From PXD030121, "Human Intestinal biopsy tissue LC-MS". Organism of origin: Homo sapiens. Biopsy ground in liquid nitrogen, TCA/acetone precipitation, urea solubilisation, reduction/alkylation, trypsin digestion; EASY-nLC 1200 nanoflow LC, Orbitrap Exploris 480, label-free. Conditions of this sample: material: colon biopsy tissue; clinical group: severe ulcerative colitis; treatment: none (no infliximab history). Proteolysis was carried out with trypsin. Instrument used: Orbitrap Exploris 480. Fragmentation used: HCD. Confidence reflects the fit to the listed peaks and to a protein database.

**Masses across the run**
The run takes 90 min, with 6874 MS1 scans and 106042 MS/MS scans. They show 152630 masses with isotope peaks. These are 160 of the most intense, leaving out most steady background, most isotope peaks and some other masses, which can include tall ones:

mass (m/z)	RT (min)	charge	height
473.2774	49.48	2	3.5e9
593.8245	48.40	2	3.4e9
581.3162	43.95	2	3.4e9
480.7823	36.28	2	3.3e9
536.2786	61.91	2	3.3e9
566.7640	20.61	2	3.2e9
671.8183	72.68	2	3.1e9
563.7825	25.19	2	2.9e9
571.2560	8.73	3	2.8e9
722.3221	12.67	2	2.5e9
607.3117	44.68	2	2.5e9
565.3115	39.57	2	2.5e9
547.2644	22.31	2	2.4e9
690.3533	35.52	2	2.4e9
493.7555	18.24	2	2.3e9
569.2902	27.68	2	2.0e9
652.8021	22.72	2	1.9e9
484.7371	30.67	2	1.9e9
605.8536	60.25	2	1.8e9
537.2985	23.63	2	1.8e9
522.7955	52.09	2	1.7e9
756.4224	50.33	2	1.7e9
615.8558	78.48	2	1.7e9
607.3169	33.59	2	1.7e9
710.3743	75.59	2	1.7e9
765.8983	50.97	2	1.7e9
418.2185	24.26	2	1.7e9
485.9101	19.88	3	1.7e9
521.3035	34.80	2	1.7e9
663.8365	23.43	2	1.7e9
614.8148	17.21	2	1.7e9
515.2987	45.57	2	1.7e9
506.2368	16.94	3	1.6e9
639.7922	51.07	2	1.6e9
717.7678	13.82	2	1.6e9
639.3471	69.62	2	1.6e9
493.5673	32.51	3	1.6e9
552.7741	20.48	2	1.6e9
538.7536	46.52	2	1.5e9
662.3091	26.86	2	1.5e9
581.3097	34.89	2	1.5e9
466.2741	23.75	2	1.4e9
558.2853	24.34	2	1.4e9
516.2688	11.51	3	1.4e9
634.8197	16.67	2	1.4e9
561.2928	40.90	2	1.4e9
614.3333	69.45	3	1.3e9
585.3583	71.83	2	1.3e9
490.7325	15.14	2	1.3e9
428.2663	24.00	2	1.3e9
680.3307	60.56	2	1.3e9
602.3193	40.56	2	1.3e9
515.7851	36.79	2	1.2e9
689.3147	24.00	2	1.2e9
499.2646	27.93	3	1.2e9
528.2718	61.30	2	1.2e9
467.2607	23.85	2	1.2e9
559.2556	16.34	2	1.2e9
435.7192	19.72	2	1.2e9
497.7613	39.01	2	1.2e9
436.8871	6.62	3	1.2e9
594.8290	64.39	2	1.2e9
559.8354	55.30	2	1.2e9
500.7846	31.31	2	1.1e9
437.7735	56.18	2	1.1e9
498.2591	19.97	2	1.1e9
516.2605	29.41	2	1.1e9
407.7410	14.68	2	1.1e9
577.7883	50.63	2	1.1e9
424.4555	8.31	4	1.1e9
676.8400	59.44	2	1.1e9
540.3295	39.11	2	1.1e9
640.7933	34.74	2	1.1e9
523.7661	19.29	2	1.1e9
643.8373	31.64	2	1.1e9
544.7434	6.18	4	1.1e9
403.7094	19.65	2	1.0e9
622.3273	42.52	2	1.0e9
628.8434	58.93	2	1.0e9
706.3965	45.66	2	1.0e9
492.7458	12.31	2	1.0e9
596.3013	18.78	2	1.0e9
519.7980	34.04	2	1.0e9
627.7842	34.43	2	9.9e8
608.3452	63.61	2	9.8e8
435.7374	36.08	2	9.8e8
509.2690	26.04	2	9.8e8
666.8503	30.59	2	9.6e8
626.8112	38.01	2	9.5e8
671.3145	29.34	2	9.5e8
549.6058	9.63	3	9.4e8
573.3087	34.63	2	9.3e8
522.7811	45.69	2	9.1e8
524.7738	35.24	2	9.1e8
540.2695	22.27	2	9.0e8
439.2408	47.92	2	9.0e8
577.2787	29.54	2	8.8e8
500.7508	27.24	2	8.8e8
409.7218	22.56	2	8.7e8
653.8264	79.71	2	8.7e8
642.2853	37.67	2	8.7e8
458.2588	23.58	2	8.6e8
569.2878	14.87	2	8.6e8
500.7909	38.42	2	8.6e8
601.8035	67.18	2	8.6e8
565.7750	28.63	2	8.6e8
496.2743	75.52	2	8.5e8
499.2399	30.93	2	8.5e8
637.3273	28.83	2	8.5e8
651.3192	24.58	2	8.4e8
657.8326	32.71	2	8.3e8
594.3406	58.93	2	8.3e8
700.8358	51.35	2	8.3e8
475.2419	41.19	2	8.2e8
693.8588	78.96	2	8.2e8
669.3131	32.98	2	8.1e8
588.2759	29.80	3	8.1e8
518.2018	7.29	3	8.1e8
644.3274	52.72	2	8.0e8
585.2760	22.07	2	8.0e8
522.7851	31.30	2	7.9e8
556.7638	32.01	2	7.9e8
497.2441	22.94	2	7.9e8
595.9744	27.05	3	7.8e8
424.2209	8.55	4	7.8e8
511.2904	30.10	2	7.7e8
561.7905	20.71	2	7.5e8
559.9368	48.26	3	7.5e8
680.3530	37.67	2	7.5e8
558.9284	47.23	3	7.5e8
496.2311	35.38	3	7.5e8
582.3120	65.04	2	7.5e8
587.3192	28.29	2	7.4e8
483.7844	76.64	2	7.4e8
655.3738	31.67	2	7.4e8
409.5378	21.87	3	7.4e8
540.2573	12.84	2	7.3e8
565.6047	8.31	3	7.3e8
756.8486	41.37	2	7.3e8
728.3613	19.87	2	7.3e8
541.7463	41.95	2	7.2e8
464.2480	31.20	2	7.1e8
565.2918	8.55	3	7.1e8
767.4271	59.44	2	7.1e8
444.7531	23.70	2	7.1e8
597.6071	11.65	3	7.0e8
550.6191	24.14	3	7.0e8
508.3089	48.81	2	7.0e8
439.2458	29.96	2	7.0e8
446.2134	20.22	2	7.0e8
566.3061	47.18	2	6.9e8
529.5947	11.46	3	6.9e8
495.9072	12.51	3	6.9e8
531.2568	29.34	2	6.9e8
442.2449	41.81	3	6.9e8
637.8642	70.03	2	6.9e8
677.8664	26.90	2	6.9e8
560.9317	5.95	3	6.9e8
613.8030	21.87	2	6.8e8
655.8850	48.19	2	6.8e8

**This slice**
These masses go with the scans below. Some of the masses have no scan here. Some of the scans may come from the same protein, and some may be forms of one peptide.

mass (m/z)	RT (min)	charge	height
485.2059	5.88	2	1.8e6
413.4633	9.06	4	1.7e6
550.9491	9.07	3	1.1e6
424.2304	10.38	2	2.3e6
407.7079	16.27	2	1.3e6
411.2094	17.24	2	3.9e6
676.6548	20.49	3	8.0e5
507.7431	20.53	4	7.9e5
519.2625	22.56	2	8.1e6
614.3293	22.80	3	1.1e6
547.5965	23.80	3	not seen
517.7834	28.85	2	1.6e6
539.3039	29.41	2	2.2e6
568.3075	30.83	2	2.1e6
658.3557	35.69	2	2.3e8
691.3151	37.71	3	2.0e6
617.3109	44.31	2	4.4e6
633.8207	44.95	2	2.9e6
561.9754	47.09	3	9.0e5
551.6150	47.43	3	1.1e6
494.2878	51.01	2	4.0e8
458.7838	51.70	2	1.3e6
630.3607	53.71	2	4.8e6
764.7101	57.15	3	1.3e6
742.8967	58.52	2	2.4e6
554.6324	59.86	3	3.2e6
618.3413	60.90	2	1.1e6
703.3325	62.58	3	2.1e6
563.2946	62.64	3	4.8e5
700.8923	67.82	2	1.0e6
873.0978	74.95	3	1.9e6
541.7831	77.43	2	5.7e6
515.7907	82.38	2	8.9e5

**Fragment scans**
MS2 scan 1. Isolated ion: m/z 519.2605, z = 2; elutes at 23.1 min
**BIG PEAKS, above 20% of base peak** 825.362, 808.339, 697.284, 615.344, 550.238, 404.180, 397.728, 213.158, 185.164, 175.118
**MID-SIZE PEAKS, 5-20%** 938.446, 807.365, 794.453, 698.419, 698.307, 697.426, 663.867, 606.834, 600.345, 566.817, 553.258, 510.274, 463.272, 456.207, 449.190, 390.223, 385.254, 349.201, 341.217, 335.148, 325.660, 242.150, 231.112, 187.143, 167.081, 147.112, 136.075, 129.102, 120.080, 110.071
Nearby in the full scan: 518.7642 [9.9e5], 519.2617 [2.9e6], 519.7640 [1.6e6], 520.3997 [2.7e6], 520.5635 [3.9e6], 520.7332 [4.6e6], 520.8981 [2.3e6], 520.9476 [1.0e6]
Top hit: VLQFTNC(cam)R
Match probability: 0.99
Close rivals: none in contention
Protein: N-acetylglucosamine-6-phosphate deacetylase (AMDHD2, Q9Y303)
Peak annotations: imm(F) at 120.08 | y1 at 175.12 | a2 at 185.16 | b2 at 213.16 | internal LQ at 242.15 | y2 at 335.15 | b3 at 341.22 | y6-18^2 at 404.18 | y3 at 449.19 | y4 at 550.24 | y6-17 at 808.34 | y6 at 825.36 | y7 at 938.45

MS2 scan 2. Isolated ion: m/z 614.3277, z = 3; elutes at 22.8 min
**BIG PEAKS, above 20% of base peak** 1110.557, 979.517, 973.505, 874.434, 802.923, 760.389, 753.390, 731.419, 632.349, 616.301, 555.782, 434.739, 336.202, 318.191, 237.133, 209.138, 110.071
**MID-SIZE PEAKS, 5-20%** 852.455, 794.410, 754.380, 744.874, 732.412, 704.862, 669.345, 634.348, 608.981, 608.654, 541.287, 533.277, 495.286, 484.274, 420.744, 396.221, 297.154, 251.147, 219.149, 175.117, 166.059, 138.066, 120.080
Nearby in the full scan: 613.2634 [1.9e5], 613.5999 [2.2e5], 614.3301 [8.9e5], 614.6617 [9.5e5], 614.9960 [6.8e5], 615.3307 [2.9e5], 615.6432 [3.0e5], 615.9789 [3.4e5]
Top hit: HVVPAQVHVNGGALASER
Match probability: 0.99
Close rivals: none in contention
Protein: Tensin-1 (TNS1, Q9HBL0)
Peak annotations: imm(H) at 110.07 | y1 at 175.12 | a2 at 209.14 | b2 at 237.13 | internal PAQ at 297.15 | b3-18 at 318.19 | b3 at 336.20 | internal VPAQ at 396.22 | b8^2 at 434.74 | b9^2 at 484.27 | internal PAQVH at 533.28 | y11^2 at 555.78 | p-17^3 at 608.65 | b6 at 632.35 | y13^2 at 669.35 | y14^2 at 704.86 | b7 at 731.42 | y15-17^2 at 744.87 | y15^2 at 753.39 | y8 at 760.39 | y16-17^2 at 794.41 | y16^2 at 802.92 | y17^2 at 852.46 | y9 at 874.43 | y10 at 973.51 | y11 at 1110.56

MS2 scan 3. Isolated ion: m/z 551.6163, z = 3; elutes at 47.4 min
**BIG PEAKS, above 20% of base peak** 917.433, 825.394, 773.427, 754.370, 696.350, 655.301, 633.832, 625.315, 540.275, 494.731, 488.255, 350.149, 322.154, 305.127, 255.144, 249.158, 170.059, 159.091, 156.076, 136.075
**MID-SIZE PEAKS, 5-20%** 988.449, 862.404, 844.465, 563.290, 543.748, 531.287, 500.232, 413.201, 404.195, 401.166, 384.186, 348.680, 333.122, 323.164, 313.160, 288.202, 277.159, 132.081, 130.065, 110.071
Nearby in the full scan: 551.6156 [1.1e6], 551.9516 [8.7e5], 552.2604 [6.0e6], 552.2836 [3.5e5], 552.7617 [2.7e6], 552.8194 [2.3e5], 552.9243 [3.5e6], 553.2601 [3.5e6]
Top hit: EGSLDLGHAPLGPYAR
Match probability: 0.90
Close rivals: none in contention
Protein: Transmembrane protein 102 (TMEM102, Q8N9M5)
Peak annotations: imm(H) at 110.07 | imm(Y) at 136.08 | y5 at 563.29 | y12-17^2 at 625.32 | y12^2 at 633.83 | y7 at 773.43 | y8 at 844.47 | b9-18 at 862.40

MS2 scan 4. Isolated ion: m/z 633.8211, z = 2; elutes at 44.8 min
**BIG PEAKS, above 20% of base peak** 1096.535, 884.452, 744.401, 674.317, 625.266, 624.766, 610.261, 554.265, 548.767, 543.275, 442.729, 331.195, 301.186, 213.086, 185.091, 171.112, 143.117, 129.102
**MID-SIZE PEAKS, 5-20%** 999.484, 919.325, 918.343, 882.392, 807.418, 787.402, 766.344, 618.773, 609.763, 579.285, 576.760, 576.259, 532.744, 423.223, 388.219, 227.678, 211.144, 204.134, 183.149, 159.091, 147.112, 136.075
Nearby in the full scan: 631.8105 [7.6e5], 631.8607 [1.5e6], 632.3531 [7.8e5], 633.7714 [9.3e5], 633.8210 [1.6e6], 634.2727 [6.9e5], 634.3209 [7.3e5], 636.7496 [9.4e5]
Top hit: AVPDPLMPDPSK
Match probability: 0.99
Close rivals: none in contention
Protein: Interferon-inducible double-stranded RNA-dependent protein kinase activator A (PRKRA, O75569)
Peak annotations: y1-18 at 129.10 | a2 at 143.12 | y1 at 147.11 | b2 at 171.11 | internal PL-28 at 183.15 | internal PS at 185.09 | internal PL at 211.14 | internal PD at 213.09 | y3 at 331.20 | internal PDPL at 423.22 | y8^2 at 442.73 | y5 at 543.28 | y10^2 at 548.77 | internal PDPLM at 554.27 | y6 at 674.32 | y7 at 787.40 | y8 at 884.45 | y9 at 999.48 | y10 at 1096.54

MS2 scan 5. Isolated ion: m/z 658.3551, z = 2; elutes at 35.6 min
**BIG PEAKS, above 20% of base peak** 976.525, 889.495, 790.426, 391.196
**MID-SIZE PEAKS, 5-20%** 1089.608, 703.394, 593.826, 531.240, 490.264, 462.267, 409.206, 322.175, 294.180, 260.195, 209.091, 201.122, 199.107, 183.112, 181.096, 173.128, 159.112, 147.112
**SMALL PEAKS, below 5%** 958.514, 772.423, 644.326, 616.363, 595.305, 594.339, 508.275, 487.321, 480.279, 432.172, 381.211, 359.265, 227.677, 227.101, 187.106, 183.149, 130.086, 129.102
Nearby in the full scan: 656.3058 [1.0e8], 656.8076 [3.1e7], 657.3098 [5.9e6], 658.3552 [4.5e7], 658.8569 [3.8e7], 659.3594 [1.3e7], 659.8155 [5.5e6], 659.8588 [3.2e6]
Top hit: EPISVSSEQVLK
Match probability: 0.99
Close rivals: none in contention
Protein: Carbonic anhydrase 2 (CA2, P00918)
Peak annotations: y1-18 at 129.10 | y1-17 at 130.09 | y1 at 147.11 | internal SV-28 at 159.11 | internal IS-28 at 173.13 | internal IS-18 at 183.11 | internal SV at 187.11 | a2 at 199.11 | internal IS at 201.12 | b2-18 at 209.09 | b2 at 227.10 | y2 at 260.20 | b3-18 at 322.18 | y3 at 359.27 | b4-18 at 409.21 | internal SSEQ at 432.17 | y4 at 487.32 | b5-18 at 508.28 | b6-18 at 595.31 | y5 at 616.36 | y6 at 703.39 | y7 at 790.43 | y8 at 889.50 | y9-18 at 958.51 | y9 at 976.53 | y10 at 1089.61

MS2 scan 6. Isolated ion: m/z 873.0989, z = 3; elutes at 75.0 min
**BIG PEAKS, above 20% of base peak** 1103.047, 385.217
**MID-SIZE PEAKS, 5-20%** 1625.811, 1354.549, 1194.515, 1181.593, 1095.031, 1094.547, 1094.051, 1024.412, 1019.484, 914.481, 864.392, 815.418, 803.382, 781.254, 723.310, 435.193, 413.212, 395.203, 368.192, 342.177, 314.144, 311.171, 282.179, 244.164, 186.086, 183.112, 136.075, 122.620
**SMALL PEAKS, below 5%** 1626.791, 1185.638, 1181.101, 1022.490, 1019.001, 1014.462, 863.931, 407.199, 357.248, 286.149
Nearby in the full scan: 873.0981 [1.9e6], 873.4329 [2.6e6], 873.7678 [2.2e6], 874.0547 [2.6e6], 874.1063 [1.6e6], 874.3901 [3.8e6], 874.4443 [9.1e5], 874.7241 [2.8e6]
Top hit: no confident match

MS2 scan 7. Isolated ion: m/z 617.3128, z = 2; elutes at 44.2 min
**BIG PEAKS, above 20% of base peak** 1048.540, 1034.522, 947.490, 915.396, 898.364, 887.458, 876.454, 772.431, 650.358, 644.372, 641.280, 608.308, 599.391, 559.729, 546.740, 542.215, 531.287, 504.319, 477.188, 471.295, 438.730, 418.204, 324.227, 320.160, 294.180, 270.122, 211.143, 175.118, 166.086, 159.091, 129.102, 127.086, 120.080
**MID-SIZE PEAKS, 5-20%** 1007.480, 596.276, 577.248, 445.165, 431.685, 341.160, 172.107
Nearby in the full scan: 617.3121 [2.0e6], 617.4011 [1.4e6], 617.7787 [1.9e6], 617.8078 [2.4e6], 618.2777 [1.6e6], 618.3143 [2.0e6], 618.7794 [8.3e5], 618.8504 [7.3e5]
Top hit: QAFDQILQDR
Match probability: 0.99
Close rivals: none in contention
Protein: Integrin alpha-2 (ITGA2, P17301)
Peak annotations: imm(F) at 120.08 | a2 at 172.11 | y1 at 175.12 | y3 at 418.20 | y4 at 531.29 | p-18^2 at 608.31 | y5 at 644.37 | y6 at 772.43 | y7 at 887.46 | y8 at 1034.52

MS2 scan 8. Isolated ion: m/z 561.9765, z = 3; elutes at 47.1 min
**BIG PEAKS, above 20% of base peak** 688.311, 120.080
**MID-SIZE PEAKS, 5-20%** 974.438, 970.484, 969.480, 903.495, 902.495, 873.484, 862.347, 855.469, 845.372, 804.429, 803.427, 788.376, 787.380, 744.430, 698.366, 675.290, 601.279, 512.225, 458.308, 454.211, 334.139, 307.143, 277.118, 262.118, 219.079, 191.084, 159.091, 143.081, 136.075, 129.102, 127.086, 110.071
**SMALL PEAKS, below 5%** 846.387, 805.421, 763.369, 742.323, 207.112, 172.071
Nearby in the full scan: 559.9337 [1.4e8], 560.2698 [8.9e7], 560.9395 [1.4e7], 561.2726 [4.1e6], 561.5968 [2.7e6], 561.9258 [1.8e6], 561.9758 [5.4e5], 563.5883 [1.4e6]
Top hit: AKPTNWIEGTQAVLR
Match probability: 0.85
Close rivals: none in contention
Protein: Nectin-1 (NECTIN1, Q15223)
Peak annotations: imm(W) at 159.09 | y4 at 458.31 | b6 at 698.37 | y7 at 744.43 | y8-18 at 855.47 | y8 at 873.48

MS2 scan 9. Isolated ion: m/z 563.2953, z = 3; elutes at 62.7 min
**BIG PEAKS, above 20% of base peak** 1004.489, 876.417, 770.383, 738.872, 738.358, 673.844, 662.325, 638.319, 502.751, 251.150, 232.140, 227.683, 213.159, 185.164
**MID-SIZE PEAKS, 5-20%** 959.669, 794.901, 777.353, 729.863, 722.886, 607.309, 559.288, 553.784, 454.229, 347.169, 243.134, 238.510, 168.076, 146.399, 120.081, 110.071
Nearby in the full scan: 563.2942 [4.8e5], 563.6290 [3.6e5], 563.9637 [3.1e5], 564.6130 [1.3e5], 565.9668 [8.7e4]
Top hit: VLEAGTLPHYFLN(deam)GR
Match probability: 0.98
Close rivals: none in contention
Protein: Transmembrane protein 102 (TMEM102, Q8N9M5)
Peak annotations: imm(H) at 110.07 | imm(F) at 120.08 | a2 at 185.16 | b2 at 213.16 | y2 at 232.14 | internal LE at 243.13 | y3 at 347.17 | y7^2 at 454.23 | y8^2 at 502.75 | y9^2 at 559.29 | y5 at 607.31 | y11^2 at 638.32 | y12^2 at 673.84 | y13-17^2 at 729.86 | y13^2 at 738.36 | y6 at 770.38 | y14^2 at 794.90 | y8 at 1004.49

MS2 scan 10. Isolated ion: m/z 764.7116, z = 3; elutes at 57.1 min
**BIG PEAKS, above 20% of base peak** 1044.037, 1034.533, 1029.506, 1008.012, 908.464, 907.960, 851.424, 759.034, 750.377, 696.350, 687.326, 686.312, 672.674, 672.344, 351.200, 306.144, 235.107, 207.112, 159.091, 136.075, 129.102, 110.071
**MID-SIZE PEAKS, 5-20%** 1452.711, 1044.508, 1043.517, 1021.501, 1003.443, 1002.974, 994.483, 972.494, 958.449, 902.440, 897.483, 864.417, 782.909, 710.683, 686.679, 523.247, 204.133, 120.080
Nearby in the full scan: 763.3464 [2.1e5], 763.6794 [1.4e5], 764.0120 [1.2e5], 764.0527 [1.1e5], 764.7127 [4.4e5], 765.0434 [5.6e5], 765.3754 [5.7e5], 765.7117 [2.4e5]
Top hit: not identified

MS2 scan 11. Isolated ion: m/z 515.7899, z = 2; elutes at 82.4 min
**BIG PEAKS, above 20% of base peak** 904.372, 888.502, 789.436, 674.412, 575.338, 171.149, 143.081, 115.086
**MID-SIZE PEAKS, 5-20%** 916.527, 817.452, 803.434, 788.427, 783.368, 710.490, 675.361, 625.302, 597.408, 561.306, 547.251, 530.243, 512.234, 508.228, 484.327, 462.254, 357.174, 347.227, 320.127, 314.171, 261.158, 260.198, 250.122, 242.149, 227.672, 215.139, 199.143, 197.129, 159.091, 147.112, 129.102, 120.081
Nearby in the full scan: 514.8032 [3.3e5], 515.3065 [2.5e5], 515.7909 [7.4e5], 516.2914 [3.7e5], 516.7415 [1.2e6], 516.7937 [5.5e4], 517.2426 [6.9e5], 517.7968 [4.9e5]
Top hit: (carb)-VVDVLDSIK
Match probability: 0.85
Close rivals: none in contention
Protein: Carbonic anhydrase 2 (CA2, P00918)
Peak annotations: a1 at 115.09 | y1-18 at 129.10 | b1 at 143.08 | y1 at 147.11 | b2 at 242.15 | y2 at 260.20 | internal VDV at 314.17 | y3 at 347.23 | b3 at 357.17 | y4 at 462.25 | y5 at 575.34 | y6 at 674.41 | y7 at 789.44 | y8 at 888.50

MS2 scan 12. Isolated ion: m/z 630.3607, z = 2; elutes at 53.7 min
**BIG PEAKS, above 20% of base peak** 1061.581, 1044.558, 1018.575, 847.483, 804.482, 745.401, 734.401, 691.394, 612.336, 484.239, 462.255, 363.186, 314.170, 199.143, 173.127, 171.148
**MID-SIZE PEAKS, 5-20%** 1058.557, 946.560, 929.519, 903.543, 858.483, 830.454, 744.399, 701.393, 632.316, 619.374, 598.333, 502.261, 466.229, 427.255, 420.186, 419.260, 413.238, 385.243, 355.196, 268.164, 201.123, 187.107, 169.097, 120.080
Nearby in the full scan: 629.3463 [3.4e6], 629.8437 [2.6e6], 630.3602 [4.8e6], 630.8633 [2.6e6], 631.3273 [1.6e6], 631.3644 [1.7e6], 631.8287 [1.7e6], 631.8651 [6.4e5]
Top hit: VVDVLDSIK(carb)TK
Match probability: 0.50
Close rivals: VVDVLDSIKTK(carb) (0.40)
The peaks do not settle the modification site.
Protein: Carbonic anhydrase 2 (CA2, P00918)
Peak annotations (top candidate): a2 at 171.15 | internal SI-28 at 173.13 | b2 at 199.14 | internal SI at 201.12 | b3 at 314.17 | a4 at 385.24 | b4 at 413.24 | y3 at 419.26 | internal VDVL at 427.26 | y5 at 619.37 | y6 at 734.40 | y7-17 at 830.45 | y7 at 847.48 | y8-17 at 929.52 | y8 at 946.56 | y9-17 at 1044.56 | y9 at 1061.58

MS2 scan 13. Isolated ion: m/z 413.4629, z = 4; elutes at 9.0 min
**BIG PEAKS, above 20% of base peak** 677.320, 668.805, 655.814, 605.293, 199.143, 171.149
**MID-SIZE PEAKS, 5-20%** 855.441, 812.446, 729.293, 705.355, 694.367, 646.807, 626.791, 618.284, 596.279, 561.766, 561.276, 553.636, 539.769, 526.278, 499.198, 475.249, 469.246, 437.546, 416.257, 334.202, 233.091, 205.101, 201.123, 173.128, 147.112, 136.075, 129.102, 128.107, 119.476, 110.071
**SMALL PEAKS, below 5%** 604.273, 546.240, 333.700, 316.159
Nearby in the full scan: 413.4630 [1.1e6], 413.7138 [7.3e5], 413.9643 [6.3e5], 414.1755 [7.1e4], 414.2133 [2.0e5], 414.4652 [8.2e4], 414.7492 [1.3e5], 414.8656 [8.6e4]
Top hit: unknown

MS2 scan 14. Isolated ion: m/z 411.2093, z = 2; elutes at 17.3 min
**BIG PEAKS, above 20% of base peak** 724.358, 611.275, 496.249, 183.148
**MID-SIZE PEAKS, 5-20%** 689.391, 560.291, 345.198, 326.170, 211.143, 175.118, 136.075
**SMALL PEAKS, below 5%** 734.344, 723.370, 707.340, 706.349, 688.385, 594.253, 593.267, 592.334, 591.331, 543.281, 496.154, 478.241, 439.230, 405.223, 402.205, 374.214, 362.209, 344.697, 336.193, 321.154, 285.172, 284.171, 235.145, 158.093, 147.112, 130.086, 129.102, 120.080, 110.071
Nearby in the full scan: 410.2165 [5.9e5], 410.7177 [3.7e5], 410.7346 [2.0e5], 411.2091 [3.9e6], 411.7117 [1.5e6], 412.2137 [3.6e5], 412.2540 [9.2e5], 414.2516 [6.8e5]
Top hit: PLDGTYR
Match probability: 0.99
Close rivals: none in contention
Protein: Carbonic anhydrase 2 (CA2, P00918)
Peak annotations: imm(Y) at 136.08 | y1-17 at 158.09 | y1 at 175.12 | a2 at 183.15 | b2 at 211.14 | y2-17 at 321.15 | b3 at 326.17 | p-18^2 at 402.21 | y3 at 439.23 | y4-18 at 478.24 | y4 at 496.25 | y5-18 at 593.27 | y5-17 at 594.25 | y5 at 611.28 | y6-18 at 706.35 | y6 at 724.36

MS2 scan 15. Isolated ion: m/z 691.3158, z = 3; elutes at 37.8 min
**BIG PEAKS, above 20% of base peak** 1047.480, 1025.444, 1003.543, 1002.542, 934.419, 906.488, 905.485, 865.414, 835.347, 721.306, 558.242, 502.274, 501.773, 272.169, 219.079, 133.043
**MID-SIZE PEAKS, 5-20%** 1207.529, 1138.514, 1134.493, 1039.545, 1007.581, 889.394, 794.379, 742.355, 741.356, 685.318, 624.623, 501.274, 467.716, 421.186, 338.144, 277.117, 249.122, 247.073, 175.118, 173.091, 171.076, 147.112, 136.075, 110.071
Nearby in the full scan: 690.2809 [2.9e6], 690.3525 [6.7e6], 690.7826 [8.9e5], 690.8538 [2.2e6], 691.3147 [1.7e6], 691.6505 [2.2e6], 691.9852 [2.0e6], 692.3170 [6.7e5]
Top hit: EAHQQSLAC(cam)IVNYHMDR
Match probability: 0.99
Close rivals: none in contention
Protein: Nectin-1 (NECTIN1, Q15223)
Peak annotations: imm(H) at 110.07 | imm(C(cam)) at 133.04 | imm(Y) at 136.08 | a2 at 173.09 | y1 at 175.12 | b3 at 338.14 | y3 at 421.19 | y7^2 at 467.72 | y4 at 558.24 | y15^3 at 624.62 | p-18^3 at 685.32 | y5 at 721.31 | b7 at 794.38 | y6 at 835.35 | b8 at 865.41 | y7 at 934.42 | b9 at 1025.44 | y9 at 1207.53

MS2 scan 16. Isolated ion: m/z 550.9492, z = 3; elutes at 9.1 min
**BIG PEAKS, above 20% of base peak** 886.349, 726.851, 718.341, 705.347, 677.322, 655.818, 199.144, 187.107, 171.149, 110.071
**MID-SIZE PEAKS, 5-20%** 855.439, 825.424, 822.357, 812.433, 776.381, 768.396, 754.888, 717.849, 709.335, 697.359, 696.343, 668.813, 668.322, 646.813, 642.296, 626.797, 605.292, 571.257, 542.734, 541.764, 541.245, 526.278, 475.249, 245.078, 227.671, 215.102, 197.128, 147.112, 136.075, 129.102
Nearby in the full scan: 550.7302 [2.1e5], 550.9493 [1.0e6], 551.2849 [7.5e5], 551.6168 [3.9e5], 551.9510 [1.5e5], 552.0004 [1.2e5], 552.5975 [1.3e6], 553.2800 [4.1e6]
Top hit: VVVTMEHSAK(carb)GNAHK
Match probability: 0.85
Close rivals: none in contention
Protein: Succinyl-CoA:3-ketoacid coenzyme A transferase 1, mitochondrial (OXCT1, P55809)
Peak annotations: imm(H) at 110.07 | y1-18 at 129.10 | y1 at 147.11 | a2 at 171.15 | b2 at 199.14 | y5 at 526.28 | y11^2 at 626.80 | y12-18^2 at 668.32 | y12-17^2 at 668.81 | y12^2 at 677.32 | y13-18^2 at 717.85 | y13-17^2 at 718.34 | y13^2 at 726.85 | y7 at 768.40 | y14^2 at 776.38 | y8 at 855.44

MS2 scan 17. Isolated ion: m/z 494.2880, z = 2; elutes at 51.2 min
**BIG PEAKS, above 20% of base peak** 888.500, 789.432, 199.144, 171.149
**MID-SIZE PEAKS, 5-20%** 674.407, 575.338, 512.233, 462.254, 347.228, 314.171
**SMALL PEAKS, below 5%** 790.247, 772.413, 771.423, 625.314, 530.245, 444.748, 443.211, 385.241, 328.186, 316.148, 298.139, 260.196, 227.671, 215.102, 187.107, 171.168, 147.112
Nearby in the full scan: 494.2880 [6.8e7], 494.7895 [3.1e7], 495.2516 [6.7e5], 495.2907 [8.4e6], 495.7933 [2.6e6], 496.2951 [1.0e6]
Against scan 11, this peptide measures about 43.00 Da lighter. The peaks in common include that scan's y1, y2, y3, y4, y5, y6, y7 and y8. Shifted by that mass: that scan's b2 to 199.14, b3 to 314.17.
Top hit: VVDVLDSIK
Match probability: 0.99
Close rivals: none in contention
Protein: Carbonic anhydrase 2 (CA2, P00918)
Peak annotations: y1 at 147.11 | a2 at 171.15 | internal VD-28 at 187.11 | b2 at 199.14 | internal VD at 215.10 | y2 at 260.20 | internal LDS-18 at 298.14 | b3 at 314.17 | internal LDS at 316.15 | internal DVL at 328.19 | y3 at 347.23 | internal DVLD at 443.21 | y4 at 462.25 | y5 at 575.34 | y6 at 674.41 | y7-18 at 771.42 | y7-17 at 772.41 | y7 at 789.43 | y8 at 888.50

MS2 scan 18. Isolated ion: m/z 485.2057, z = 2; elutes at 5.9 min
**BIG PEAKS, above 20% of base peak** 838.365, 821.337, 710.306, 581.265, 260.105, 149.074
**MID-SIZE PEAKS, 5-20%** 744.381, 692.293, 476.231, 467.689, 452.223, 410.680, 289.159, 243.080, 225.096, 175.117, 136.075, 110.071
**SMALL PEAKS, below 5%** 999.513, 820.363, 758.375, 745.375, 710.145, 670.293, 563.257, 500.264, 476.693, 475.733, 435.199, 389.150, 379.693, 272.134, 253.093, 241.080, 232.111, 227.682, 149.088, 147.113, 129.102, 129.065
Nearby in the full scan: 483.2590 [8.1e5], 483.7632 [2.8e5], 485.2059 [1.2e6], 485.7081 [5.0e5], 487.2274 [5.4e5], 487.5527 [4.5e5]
Top hit: MQEEYNR
Match probability: 0.99
Close rivals: none in contention
Protein: Myeloid cell nuclear differentiation antigen (MNDA, P41218)
Peak annotations: imm(Y) at 136.08 | y1 at 175.12 | a2 at 232.11 | b2-17 at 243.08 | b2 at 260.11 | y2-17 at 272.13 | y2 at 289.16 | b3 at 389.15 | y6-18^2 at 410.68 | y3-17 at 435.20 | y3 at 452.22 | p-17^2 at 476.69 | y4-18 at 563.26 | y4 at 581.27 | y5-18 at 692.29 | y5 at 710.31 | y6-17 at 821.34 | y6 at 838.37

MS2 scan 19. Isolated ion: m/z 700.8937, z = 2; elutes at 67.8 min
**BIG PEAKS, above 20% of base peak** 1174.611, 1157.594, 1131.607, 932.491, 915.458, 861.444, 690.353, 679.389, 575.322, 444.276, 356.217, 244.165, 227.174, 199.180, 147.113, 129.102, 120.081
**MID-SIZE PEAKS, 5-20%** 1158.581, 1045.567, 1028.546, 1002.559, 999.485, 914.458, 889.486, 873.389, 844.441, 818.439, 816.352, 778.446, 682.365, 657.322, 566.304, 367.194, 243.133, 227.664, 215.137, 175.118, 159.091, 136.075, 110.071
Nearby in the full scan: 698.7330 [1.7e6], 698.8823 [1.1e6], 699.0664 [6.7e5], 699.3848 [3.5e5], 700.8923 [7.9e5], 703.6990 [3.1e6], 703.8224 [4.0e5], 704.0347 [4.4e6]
Top hit: LIELAK(carb)DMPSLK
Match probability: 0.90
Close rivals: none in contention
Protein: Myeloid cell nuclear differentiation antigen (MNDA, P41218)
Peak annotations: y1-18 at 129.10 | y1 at 147.11 | a2 at 199.18 | internal IE-28 at 215.14 | b2 at 227.17 | internal IE at 243.13 | b3 at 356.22 | y4 at 444.28 | y5 at 575.32 | y6 at 690.35 | y7 at 861.44 | y8-17 at 915.46 | y8 at 932.49 | y9-17 at 1028.55 | y9 at 1045.57 | y10-17 at 1157.59 | y10 at 1174.61

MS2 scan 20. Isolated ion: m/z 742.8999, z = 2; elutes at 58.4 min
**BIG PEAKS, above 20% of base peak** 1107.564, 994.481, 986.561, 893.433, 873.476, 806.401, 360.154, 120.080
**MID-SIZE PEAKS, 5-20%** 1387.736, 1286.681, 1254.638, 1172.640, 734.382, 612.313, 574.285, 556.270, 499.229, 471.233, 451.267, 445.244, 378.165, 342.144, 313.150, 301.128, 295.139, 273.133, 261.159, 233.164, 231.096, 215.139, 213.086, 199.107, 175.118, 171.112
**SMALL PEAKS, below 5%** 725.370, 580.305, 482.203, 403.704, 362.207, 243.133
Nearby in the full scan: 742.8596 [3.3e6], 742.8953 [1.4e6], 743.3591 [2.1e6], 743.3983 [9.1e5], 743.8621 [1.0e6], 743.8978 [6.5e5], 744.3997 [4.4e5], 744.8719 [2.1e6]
Top hit: PTNWIEGTQAVLR
Match probability: 0.90
Close rivals: none in contention
Protein: Nectin-1 (NECTIN1, Q15223)
Peak annotations: a2 at 171.11 | y1 at 175.12 | b2 at 199.11 | b3-18 at 295.14 | b3 at 313.15 | a4 at 471.23 | b4-17 at 482.20 | b4 at 499.23 | b5 at 612.31 | p-17^2 at 734.38 | y8 at 873.48 | y9 at 986.56 | y10 at 1172.64 | y11 at 1286.68 | y12 at 1387.74

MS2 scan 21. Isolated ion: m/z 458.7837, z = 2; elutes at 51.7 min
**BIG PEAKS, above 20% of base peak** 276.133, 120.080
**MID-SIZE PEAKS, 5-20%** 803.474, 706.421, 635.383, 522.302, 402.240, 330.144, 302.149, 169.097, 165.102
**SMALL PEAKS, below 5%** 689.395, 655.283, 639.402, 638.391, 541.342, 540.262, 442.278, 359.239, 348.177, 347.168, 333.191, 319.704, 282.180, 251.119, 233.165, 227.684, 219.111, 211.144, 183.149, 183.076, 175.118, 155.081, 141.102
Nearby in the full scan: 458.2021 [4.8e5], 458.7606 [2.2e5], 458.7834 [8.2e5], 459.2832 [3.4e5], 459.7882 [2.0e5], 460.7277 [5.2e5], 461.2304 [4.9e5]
Top hit: LPALYLAR
Match probability: 0.99
Close rivals: none in contention
Protein: Transmembrane protein 102 (TMEM102, Q8N9M5)
Peak annotations: y1 at 175.12 | a2 at 183.15 | b2 at 211.14 | b3 at 282.18 | y3 at 359.24 | y7^2 at 402.24 | y4 at 522.30 | y5 at 635.38 | y6-17 at 689.40 | y6 at 706.42 | y7 at 803.47

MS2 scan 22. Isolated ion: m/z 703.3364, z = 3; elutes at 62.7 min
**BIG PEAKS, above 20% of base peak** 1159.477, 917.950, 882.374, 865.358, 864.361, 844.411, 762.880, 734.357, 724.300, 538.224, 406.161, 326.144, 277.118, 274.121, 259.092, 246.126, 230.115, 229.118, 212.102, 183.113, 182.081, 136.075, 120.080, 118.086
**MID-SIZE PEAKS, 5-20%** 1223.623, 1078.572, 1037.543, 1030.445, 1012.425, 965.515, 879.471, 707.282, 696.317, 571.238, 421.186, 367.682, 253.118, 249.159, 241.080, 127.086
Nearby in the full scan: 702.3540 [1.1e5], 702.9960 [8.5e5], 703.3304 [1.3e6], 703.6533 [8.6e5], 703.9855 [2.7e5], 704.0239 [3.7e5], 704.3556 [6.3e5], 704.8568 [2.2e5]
Top hit: C(cam)IFYGMIADGTHTNPAALR
Match probability: 0.90
Close rivals: none in contention
Protein: N-acetylglucosamine-6-phosphate deacetylase (AMDHD2, Q9Y303)
Peak annotations: imm(F) at 120.08 | imm(Y) at 136.08 | a2 at 246.13 | b2 at 274.12 | b3 at 421.19 | y15^2 at 762.88 | y16^2 at 844.41 | y8 at 879.47 | y17^2 at 917.95 | y10 at 1037.54 | y12 at 1223.62

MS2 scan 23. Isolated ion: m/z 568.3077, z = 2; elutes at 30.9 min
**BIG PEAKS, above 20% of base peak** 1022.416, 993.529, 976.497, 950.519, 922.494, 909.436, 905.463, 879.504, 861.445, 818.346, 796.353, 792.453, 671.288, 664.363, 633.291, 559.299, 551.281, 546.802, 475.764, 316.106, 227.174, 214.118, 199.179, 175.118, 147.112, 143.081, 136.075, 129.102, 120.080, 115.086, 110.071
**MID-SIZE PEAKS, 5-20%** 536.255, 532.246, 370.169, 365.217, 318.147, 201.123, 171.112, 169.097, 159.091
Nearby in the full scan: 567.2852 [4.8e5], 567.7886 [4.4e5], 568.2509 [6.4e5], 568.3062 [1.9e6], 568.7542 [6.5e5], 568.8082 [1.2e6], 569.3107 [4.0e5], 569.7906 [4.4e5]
Top hit: AAASK(carb)LGEFAK
Match probability: 0.90
Close rivals: none in contention
Protein: Serine/threonine-protein phosphatase 2A 65 kDa regulatory subunit A alpha isoform (PPP2R1A, P30153) (or a close relative)
Peak annotations: a2 at 115.09 | imm(F) at 120.08 | y1-18 at 129.10 | b2 at 143.08 | y1 at 147.11 | internal LG at 171.11 | y2-17 at 201.12 | b3 at 214.12 | y3 at 365.22 | y5 at 551.28 | p-18^2 at 559.30 | y6 at 664.36 | y8-17 at 905.46 | y8 at 922.49 | y9-17 at 976.50 | y9 at 993.53

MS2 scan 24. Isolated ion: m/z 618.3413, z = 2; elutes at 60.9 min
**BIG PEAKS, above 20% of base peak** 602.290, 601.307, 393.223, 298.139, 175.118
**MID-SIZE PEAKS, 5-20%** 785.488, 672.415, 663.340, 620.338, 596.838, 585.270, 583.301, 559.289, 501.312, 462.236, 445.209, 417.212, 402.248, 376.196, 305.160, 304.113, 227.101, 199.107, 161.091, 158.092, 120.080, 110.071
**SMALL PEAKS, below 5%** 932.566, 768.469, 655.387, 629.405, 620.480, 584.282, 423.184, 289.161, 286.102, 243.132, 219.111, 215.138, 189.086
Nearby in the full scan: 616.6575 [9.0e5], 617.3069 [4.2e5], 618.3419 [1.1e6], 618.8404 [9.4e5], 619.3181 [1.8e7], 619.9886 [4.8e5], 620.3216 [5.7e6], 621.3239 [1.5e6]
Top hit: TSDFLK(carb)VLNR
Match probability: 0.90
Close rivals: none in contention
Protein: Actin-related protein 2/3 complex subunit 2 (ARPC2, O15144)
Peak annotations: imm(F) at 120.08 | y1-17 at 158.09 | a2 at 161.09 | y1 at 175.12 | b2 at 189.09 | b3-18 at 286.10 | y2 at 289.16 | b3 at 304.11 | y3 at 402.25 | y4 at 501.31 | y5-17 at 655.39 | y5 at 672.42 | y6-17 at 768.47 | y6 at 785.49 | y7 at 932.57

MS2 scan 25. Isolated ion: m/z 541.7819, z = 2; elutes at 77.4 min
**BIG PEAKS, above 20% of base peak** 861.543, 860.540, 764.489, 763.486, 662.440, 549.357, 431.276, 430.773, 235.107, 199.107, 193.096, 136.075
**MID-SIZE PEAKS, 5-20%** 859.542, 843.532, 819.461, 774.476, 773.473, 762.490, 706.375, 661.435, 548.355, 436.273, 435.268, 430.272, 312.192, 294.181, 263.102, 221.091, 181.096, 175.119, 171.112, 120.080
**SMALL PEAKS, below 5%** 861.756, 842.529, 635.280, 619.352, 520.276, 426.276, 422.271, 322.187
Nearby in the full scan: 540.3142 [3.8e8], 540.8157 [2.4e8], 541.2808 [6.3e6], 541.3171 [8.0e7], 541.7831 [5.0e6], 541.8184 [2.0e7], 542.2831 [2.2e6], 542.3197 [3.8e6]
Top hit: not identified
Part of the spectrum fits: GYPTLLLFR (2+, m/z 540.31): y1 at 175.12 | b2 at 221.09 | y2 at 322.19 | y3 at 435.27 | y4 at 548.36 | y5 at 661.44 | y6 at 762.49 | y7 at 859.54

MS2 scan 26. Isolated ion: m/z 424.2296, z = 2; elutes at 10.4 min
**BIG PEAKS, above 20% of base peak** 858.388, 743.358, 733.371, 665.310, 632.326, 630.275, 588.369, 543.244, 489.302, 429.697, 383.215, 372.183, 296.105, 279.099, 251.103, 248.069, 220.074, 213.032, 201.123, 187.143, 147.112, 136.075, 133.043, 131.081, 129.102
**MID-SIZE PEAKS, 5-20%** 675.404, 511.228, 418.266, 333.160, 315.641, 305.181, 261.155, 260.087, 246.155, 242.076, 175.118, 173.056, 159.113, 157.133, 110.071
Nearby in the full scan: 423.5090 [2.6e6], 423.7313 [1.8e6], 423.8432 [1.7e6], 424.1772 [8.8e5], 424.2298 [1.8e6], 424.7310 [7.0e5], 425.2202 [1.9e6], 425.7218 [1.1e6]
Top hit: DGSVAIASK
Match probability: 0.99
Close rivals: none in contention
Protein: Succinyl-CoA:3-ketoacid coenzyme A transferase 1, mitochondrial (OXCT1, P55809)
Peak annotations: y1-18 at 129.10 | y1 at 147.11 | b2 at 173.06 | y4-17^2 at 201.12 | b3-18 at 242.08 | b3 at 260.09 | y3 at 305.18 | y4 at 418.27 | y5 at 489.30 | y6 at 588.37 | y7 at 675.40

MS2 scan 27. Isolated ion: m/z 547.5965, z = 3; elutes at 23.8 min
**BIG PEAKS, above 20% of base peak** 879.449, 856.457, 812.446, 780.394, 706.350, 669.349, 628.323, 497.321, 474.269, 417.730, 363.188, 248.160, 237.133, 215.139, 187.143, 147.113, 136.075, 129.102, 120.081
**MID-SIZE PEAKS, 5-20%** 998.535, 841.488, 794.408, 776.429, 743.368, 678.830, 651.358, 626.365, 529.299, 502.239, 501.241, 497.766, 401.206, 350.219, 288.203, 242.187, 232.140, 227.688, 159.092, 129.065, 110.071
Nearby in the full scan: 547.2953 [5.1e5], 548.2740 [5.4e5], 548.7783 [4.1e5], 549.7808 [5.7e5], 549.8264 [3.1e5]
Top hit: GAQEPC(cam)SVWEPPKR
Match probability: 0.90
Close rivals: none in contention
Protein: Adrenocortical dysplasia protein homolog (ACD, Q96AP0)
Peak annotations: b2 at 129.07 | imm(W) at 159.09 | y4 at 497.32 | y5 at 626.37 | y10^2 at 628.32 | y6 at 812.45 | y8 at 998.54

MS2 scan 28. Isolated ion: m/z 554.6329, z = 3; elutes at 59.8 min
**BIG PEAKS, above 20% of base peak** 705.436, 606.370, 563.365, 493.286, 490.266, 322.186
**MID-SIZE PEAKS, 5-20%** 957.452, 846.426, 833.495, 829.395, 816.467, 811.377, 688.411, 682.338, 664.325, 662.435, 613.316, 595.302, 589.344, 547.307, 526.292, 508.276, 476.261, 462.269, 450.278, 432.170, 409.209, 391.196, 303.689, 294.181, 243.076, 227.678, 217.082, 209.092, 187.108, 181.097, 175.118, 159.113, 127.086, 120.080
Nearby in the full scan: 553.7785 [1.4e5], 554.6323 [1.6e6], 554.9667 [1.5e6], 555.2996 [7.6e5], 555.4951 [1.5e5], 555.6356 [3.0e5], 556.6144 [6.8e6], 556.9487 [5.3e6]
Compared with scan 5, the neutral mass is about 346.18 Da heavier. Shifted by that mass: that scan's y1 to 493.29 (y3 here), y2 to 606.37 (y4 here), y3 to 705.44 (y5 here), y4 to 833.50 (y6 here).
Top hit: EPISVSSEQVLK(carb)FR
Match probability: 0.90
Close rivals: none in contention
Protein: Carbonic anhydrase 2 (CA2, P00918)
Peak annotations: imm(F) at 120.08 | internal SV-28 at 159.11 | y1 at 175.12 | internal SV at 187.11 | b2-18 at 209.09 | internal SE at 217.08 | y4^2 at 303.69 | y2 at 322.19 | b4-18 at 409.21 | internal SSEQ at 432.17 | y3-17 at 476.26 | y3 at 493.29 | b5-18 at 508.28 | b5 at 526.29 | y4-17 at 589.34 | b6-18 at 595.30 | y4 at 606.37 | b6 at 613.32 | b7-18 at 682.34 | y5-17 at 688.41 | y5 at 705.44 | b8-18 at 811.38 | y6-17 at 816.47 | b8 at 829.40 | y6 at 833.50 | b9 at 957.45

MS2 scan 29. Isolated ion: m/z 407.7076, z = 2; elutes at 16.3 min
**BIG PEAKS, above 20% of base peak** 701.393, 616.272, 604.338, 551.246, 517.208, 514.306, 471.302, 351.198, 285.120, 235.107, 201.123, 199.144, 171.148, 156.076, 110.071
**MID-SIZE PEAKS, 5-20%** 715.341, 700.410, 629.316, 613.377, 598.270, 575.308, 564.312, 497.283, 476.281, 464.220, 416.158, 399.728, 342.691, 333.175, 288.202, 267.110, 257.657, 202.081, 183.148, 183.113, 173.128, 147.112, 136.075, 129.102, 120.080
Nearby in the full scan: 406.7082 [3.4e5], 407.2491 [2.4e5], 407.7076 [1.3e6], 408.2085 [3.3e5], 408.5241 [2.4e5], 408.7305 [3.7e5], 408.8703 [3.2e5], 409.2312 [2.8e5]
Top hit: VVVTMEH
Match probability: 0.99
Close rivals: none in contention
Protein: Succinyl-CoA:3-ketoacid coenzyme A transferase 1, mitochondrial (OXCT1, P55809)
Peak annotations: imm(H) at 110.07 | y1 at 156.08 | a2 at 171.15 | internal VT-28 at 173.13 | internal VT-18 at 183.11 | b2 at 199.14 | internal VT at 201.12 | y2-18 at 267.11 | y2 at 285.12 | y3 at 416.16 | y4 at 517.21 | y5 at 616.27 | y6 at 715.34

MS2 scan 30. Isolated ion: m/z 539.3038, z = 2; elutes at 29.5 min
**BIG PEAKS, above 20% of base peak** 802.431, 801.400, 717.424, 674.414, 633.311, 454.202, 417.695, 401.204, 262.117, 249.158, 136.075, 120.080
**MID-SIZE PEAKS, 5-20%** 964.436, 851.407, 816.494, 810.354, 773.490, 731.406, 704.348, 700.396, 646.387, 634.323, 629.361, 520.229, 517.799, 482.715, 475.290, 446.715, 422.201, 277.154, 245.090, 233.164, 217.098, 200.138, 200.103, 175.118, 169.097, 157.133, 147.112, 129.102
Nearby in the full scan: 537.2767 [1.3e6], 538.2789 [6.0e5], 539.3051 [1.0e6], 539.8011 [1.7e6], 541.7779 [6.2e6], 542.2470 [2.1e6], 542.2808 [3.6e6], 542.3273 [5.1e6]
Top hit: FNVAK(carb)SLQK
Match probability: 0.90
Close rivals: none in contention
Protein: Serine/threonine-protein phosphatase 2A 65 kDa regulatory subunit A alpha isoform (PPP2R1A, P30153) (or a close relative)
Peak annotations: imm(F) at 120.08 | y1-18 at 129.10 | y1 at 147.11 | b2-17 at 245.09 | b2 at 262.12 | y4 at 475.29 | y5-17 at 629.36 | y5 at 646.39 | y6-17 at 700.40 | y6 at 717.42 | y7 at 816.49

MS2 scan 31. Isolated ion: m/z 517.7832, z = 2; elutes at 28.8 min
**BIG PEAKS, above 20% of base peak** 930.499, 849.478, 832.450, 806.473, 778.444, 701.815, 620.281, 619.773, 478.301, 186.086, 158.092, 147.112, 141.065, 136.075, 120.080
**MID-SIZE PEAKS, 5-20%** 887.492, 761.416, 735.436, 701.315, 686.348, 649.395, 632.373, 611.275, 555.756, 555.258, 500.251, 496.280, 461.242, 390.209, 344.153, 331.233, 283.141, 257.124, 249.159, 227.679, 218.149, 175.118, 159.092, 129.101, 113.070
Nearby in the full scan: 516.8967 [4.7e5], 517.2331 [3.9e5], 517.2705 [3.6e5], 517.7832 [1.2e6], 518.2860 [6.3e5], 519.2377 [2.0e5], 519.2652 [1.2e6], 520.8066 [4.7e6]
Top hit: NAAEK(carb)FLAK
Match probability: 0.90
Close rivals: none in contention
Protein: Interferon-inducible double-stranded RNA-dependent protein kinase activator A (PRKRA, O75569)
Peak annotations: imm(F) at 120.08 | y1-18 at 129.10 | y1 at 147.11 | a2 at 158.09 | b2 at 186.09 | y2 at 218.15 | b3 at 257.12 | y3 at 331.23 | b6-17^2 at 344.15 | y4 at 478.30 | y5-17 at 632.37 | y5 at 649.40 | y6-17 at 761.42 | y6 at 778.44 | y7-17 at 832.45 | y7 at 849.48

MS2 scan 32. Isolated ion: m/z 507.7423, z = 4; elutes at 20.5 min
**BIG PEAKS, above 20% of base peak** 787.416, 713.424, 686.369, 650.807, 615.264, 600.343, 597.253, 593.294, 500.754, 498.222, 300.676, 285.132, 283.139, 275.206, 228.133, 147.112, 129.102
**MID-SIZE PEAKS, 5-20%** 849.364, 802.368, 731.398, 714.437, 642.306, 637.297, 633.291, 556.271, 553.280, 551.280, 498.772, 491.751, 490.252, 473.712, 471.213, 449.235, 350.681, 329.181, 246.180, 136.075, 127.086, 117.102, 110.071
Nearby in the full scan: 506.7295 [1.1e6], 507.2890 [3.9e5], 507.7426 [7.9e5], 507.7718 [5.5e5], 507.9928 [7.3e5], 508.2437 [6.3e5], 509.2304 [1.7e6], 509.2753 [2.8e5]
Top hit: FHWGSLDGQGSEHTVDKK
Match probability: 0.90
Close rivals: none in contention
Protein: Carbonic anhydrase 2 (CA2, P00918)
Peak annotations: imm(H) at 110.07 | y1-18 at 129.10 | y1 at 147.11 | y2 at 275.21 | b2 at 285.13 | b3 at 471.21 | y9-18^2 at 491.75 | y9^2 at 500.75 | y10-17^2 at 556.27 | y11^2 at 593.29 | b5-18 at 597.25 | b5 at 615.26 | y12^2 at 650.81

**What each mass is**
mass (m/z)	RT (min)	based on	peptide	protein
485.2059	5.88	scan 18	MQEEYNR	MNDA
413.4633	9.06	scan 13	unknown	-
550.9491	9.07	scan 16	VVVTMEHSAK(carb)GNAHK	OXCT1
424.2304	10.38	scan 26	DGSVAIASK	OXCT1
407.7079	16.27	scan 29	VVVTMEH	OXCT1
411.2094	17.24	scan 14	PLDGTYR	CA2
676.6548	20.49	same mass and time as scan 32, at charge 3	FHWGSLDGQGSEHTVDKK	CA2
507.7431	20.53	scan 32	FHWGSLDGQGSEHTVDKK	CA2
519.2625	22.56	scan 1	VLQFTNC(cam)R	AMDHD2
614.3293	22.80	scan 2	HVVPAQVHVNGGALASER	TNS1
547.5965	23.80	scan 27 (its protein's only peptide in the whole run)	GAQEPC(cam)SVWEPPKR	ACD (rests on one peptide)
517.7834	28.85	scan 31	NAAEK(carb)FLAK	PRKRA
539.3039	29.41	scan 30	FNVAK(carb)SLQK	PPP2R1A (or a close relative)
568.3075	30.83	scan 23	AAASK(carb)LGEFAK	PPP2R1A (or a close relative)
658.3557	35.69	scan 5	EPISVSSEQVLK	CA2
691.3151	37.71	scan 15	EAHQQSLAC(cam)IVNYHMDR	NECTIN1
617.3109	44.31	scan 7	QAFDQILQDR	ITGA2
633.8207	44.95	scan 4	AVPDPLMPDPSK	PRKRA
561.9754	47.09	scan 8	AKPTNWIEGTQAVLR	NECTIN1
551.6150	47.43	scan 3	EGSLDLGHAPLGPYAR	TMEM102
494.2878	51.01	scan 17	VVDVLDSIK	CA2
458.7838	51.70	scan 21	LPALYLAR	TMEM102
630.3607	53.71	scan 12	VVDVLDSIK(carb)TK (site uncertain)	CA2
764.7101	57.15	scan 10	unknown	-
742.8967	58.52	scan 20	PTNWIEGTQAVLR	NECTIN1
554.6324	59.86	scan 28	EPISVSSEQVLK(carb)FR	CA2
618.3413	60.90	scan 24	TSDFLK(carb)VLNR	ARPC2
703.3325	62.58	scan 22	C(cam)IFYGMIADGTHTNPAALR	AMDHD2
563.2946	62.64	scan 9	VLEAGTLPHYFLN(deam)GR	TMEM102
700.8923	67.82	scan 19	LIELAK(carb)DMPSLK	MNDA
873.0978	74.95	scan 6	unknown	-
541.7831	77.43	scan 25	unknown	-
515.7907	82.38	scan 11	(carb)-VVDVLDSIK	CA2

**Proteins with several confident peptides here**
- Scans 1 and 22: 2 peptides of N-acetylglucosamine-6-phosphate deacetylase (AMDHD2, Q9Y303). These scans cover residues 12-19 and 261-279 of its 409 residues.
- Scans 3, 9 and 21: 3 peptides of Transmembrane protein 102 (TMEM102, Q8N9M5). These scans cover residues 96-111, 419-426 and 444-458 of its 508 residues.
- Scans 4 and 31: 2 peptides of Interferon-inducible double-stranded RNA-dependent protein kinase activator A (PRKRA, O75569). These scans cover residues 108-119 and 183-191 of its 313 residues.
- Scans 5, 11, 12, 14, 17, 28 and 32: 6 peptides of Carbonic anhydrase 2 (CA2, P00918). These scans cover residues 83-89, 95-112, 159-169 and 213-226 of its 260 residues.
- Scans 8, 15 and 20: 3 peptides of Nectin-1 (NECTIN1, Q15223). These scans cover residues 144-158 and 218-234 of its 517 residues.
- Scans 16, 26 and 29: 3 peptides of Succinyl-CoA:3-ketoacid coenzyme A transferase 1, mitochondrial (OXCT1, P55809). These scans cover residues 177-185 and 437-451 of its 520 residues.
- Scans 18 and 19: 2 peptides of Myeloid cell nuclear differentiation antigen (MNDA, P41218). These scans cover residues 39-45 and 65-76 of its 407 residues.
- Scans 23 and 30: 2 peptides of Serine/threonine-protein phosphatase 2A 65 kDa regulatory subunit A alpha isoform (PPP2R1A, P30153). These scans cover residues 184-194 and 538-546 of its 589 residues. Each could also come from a close relative.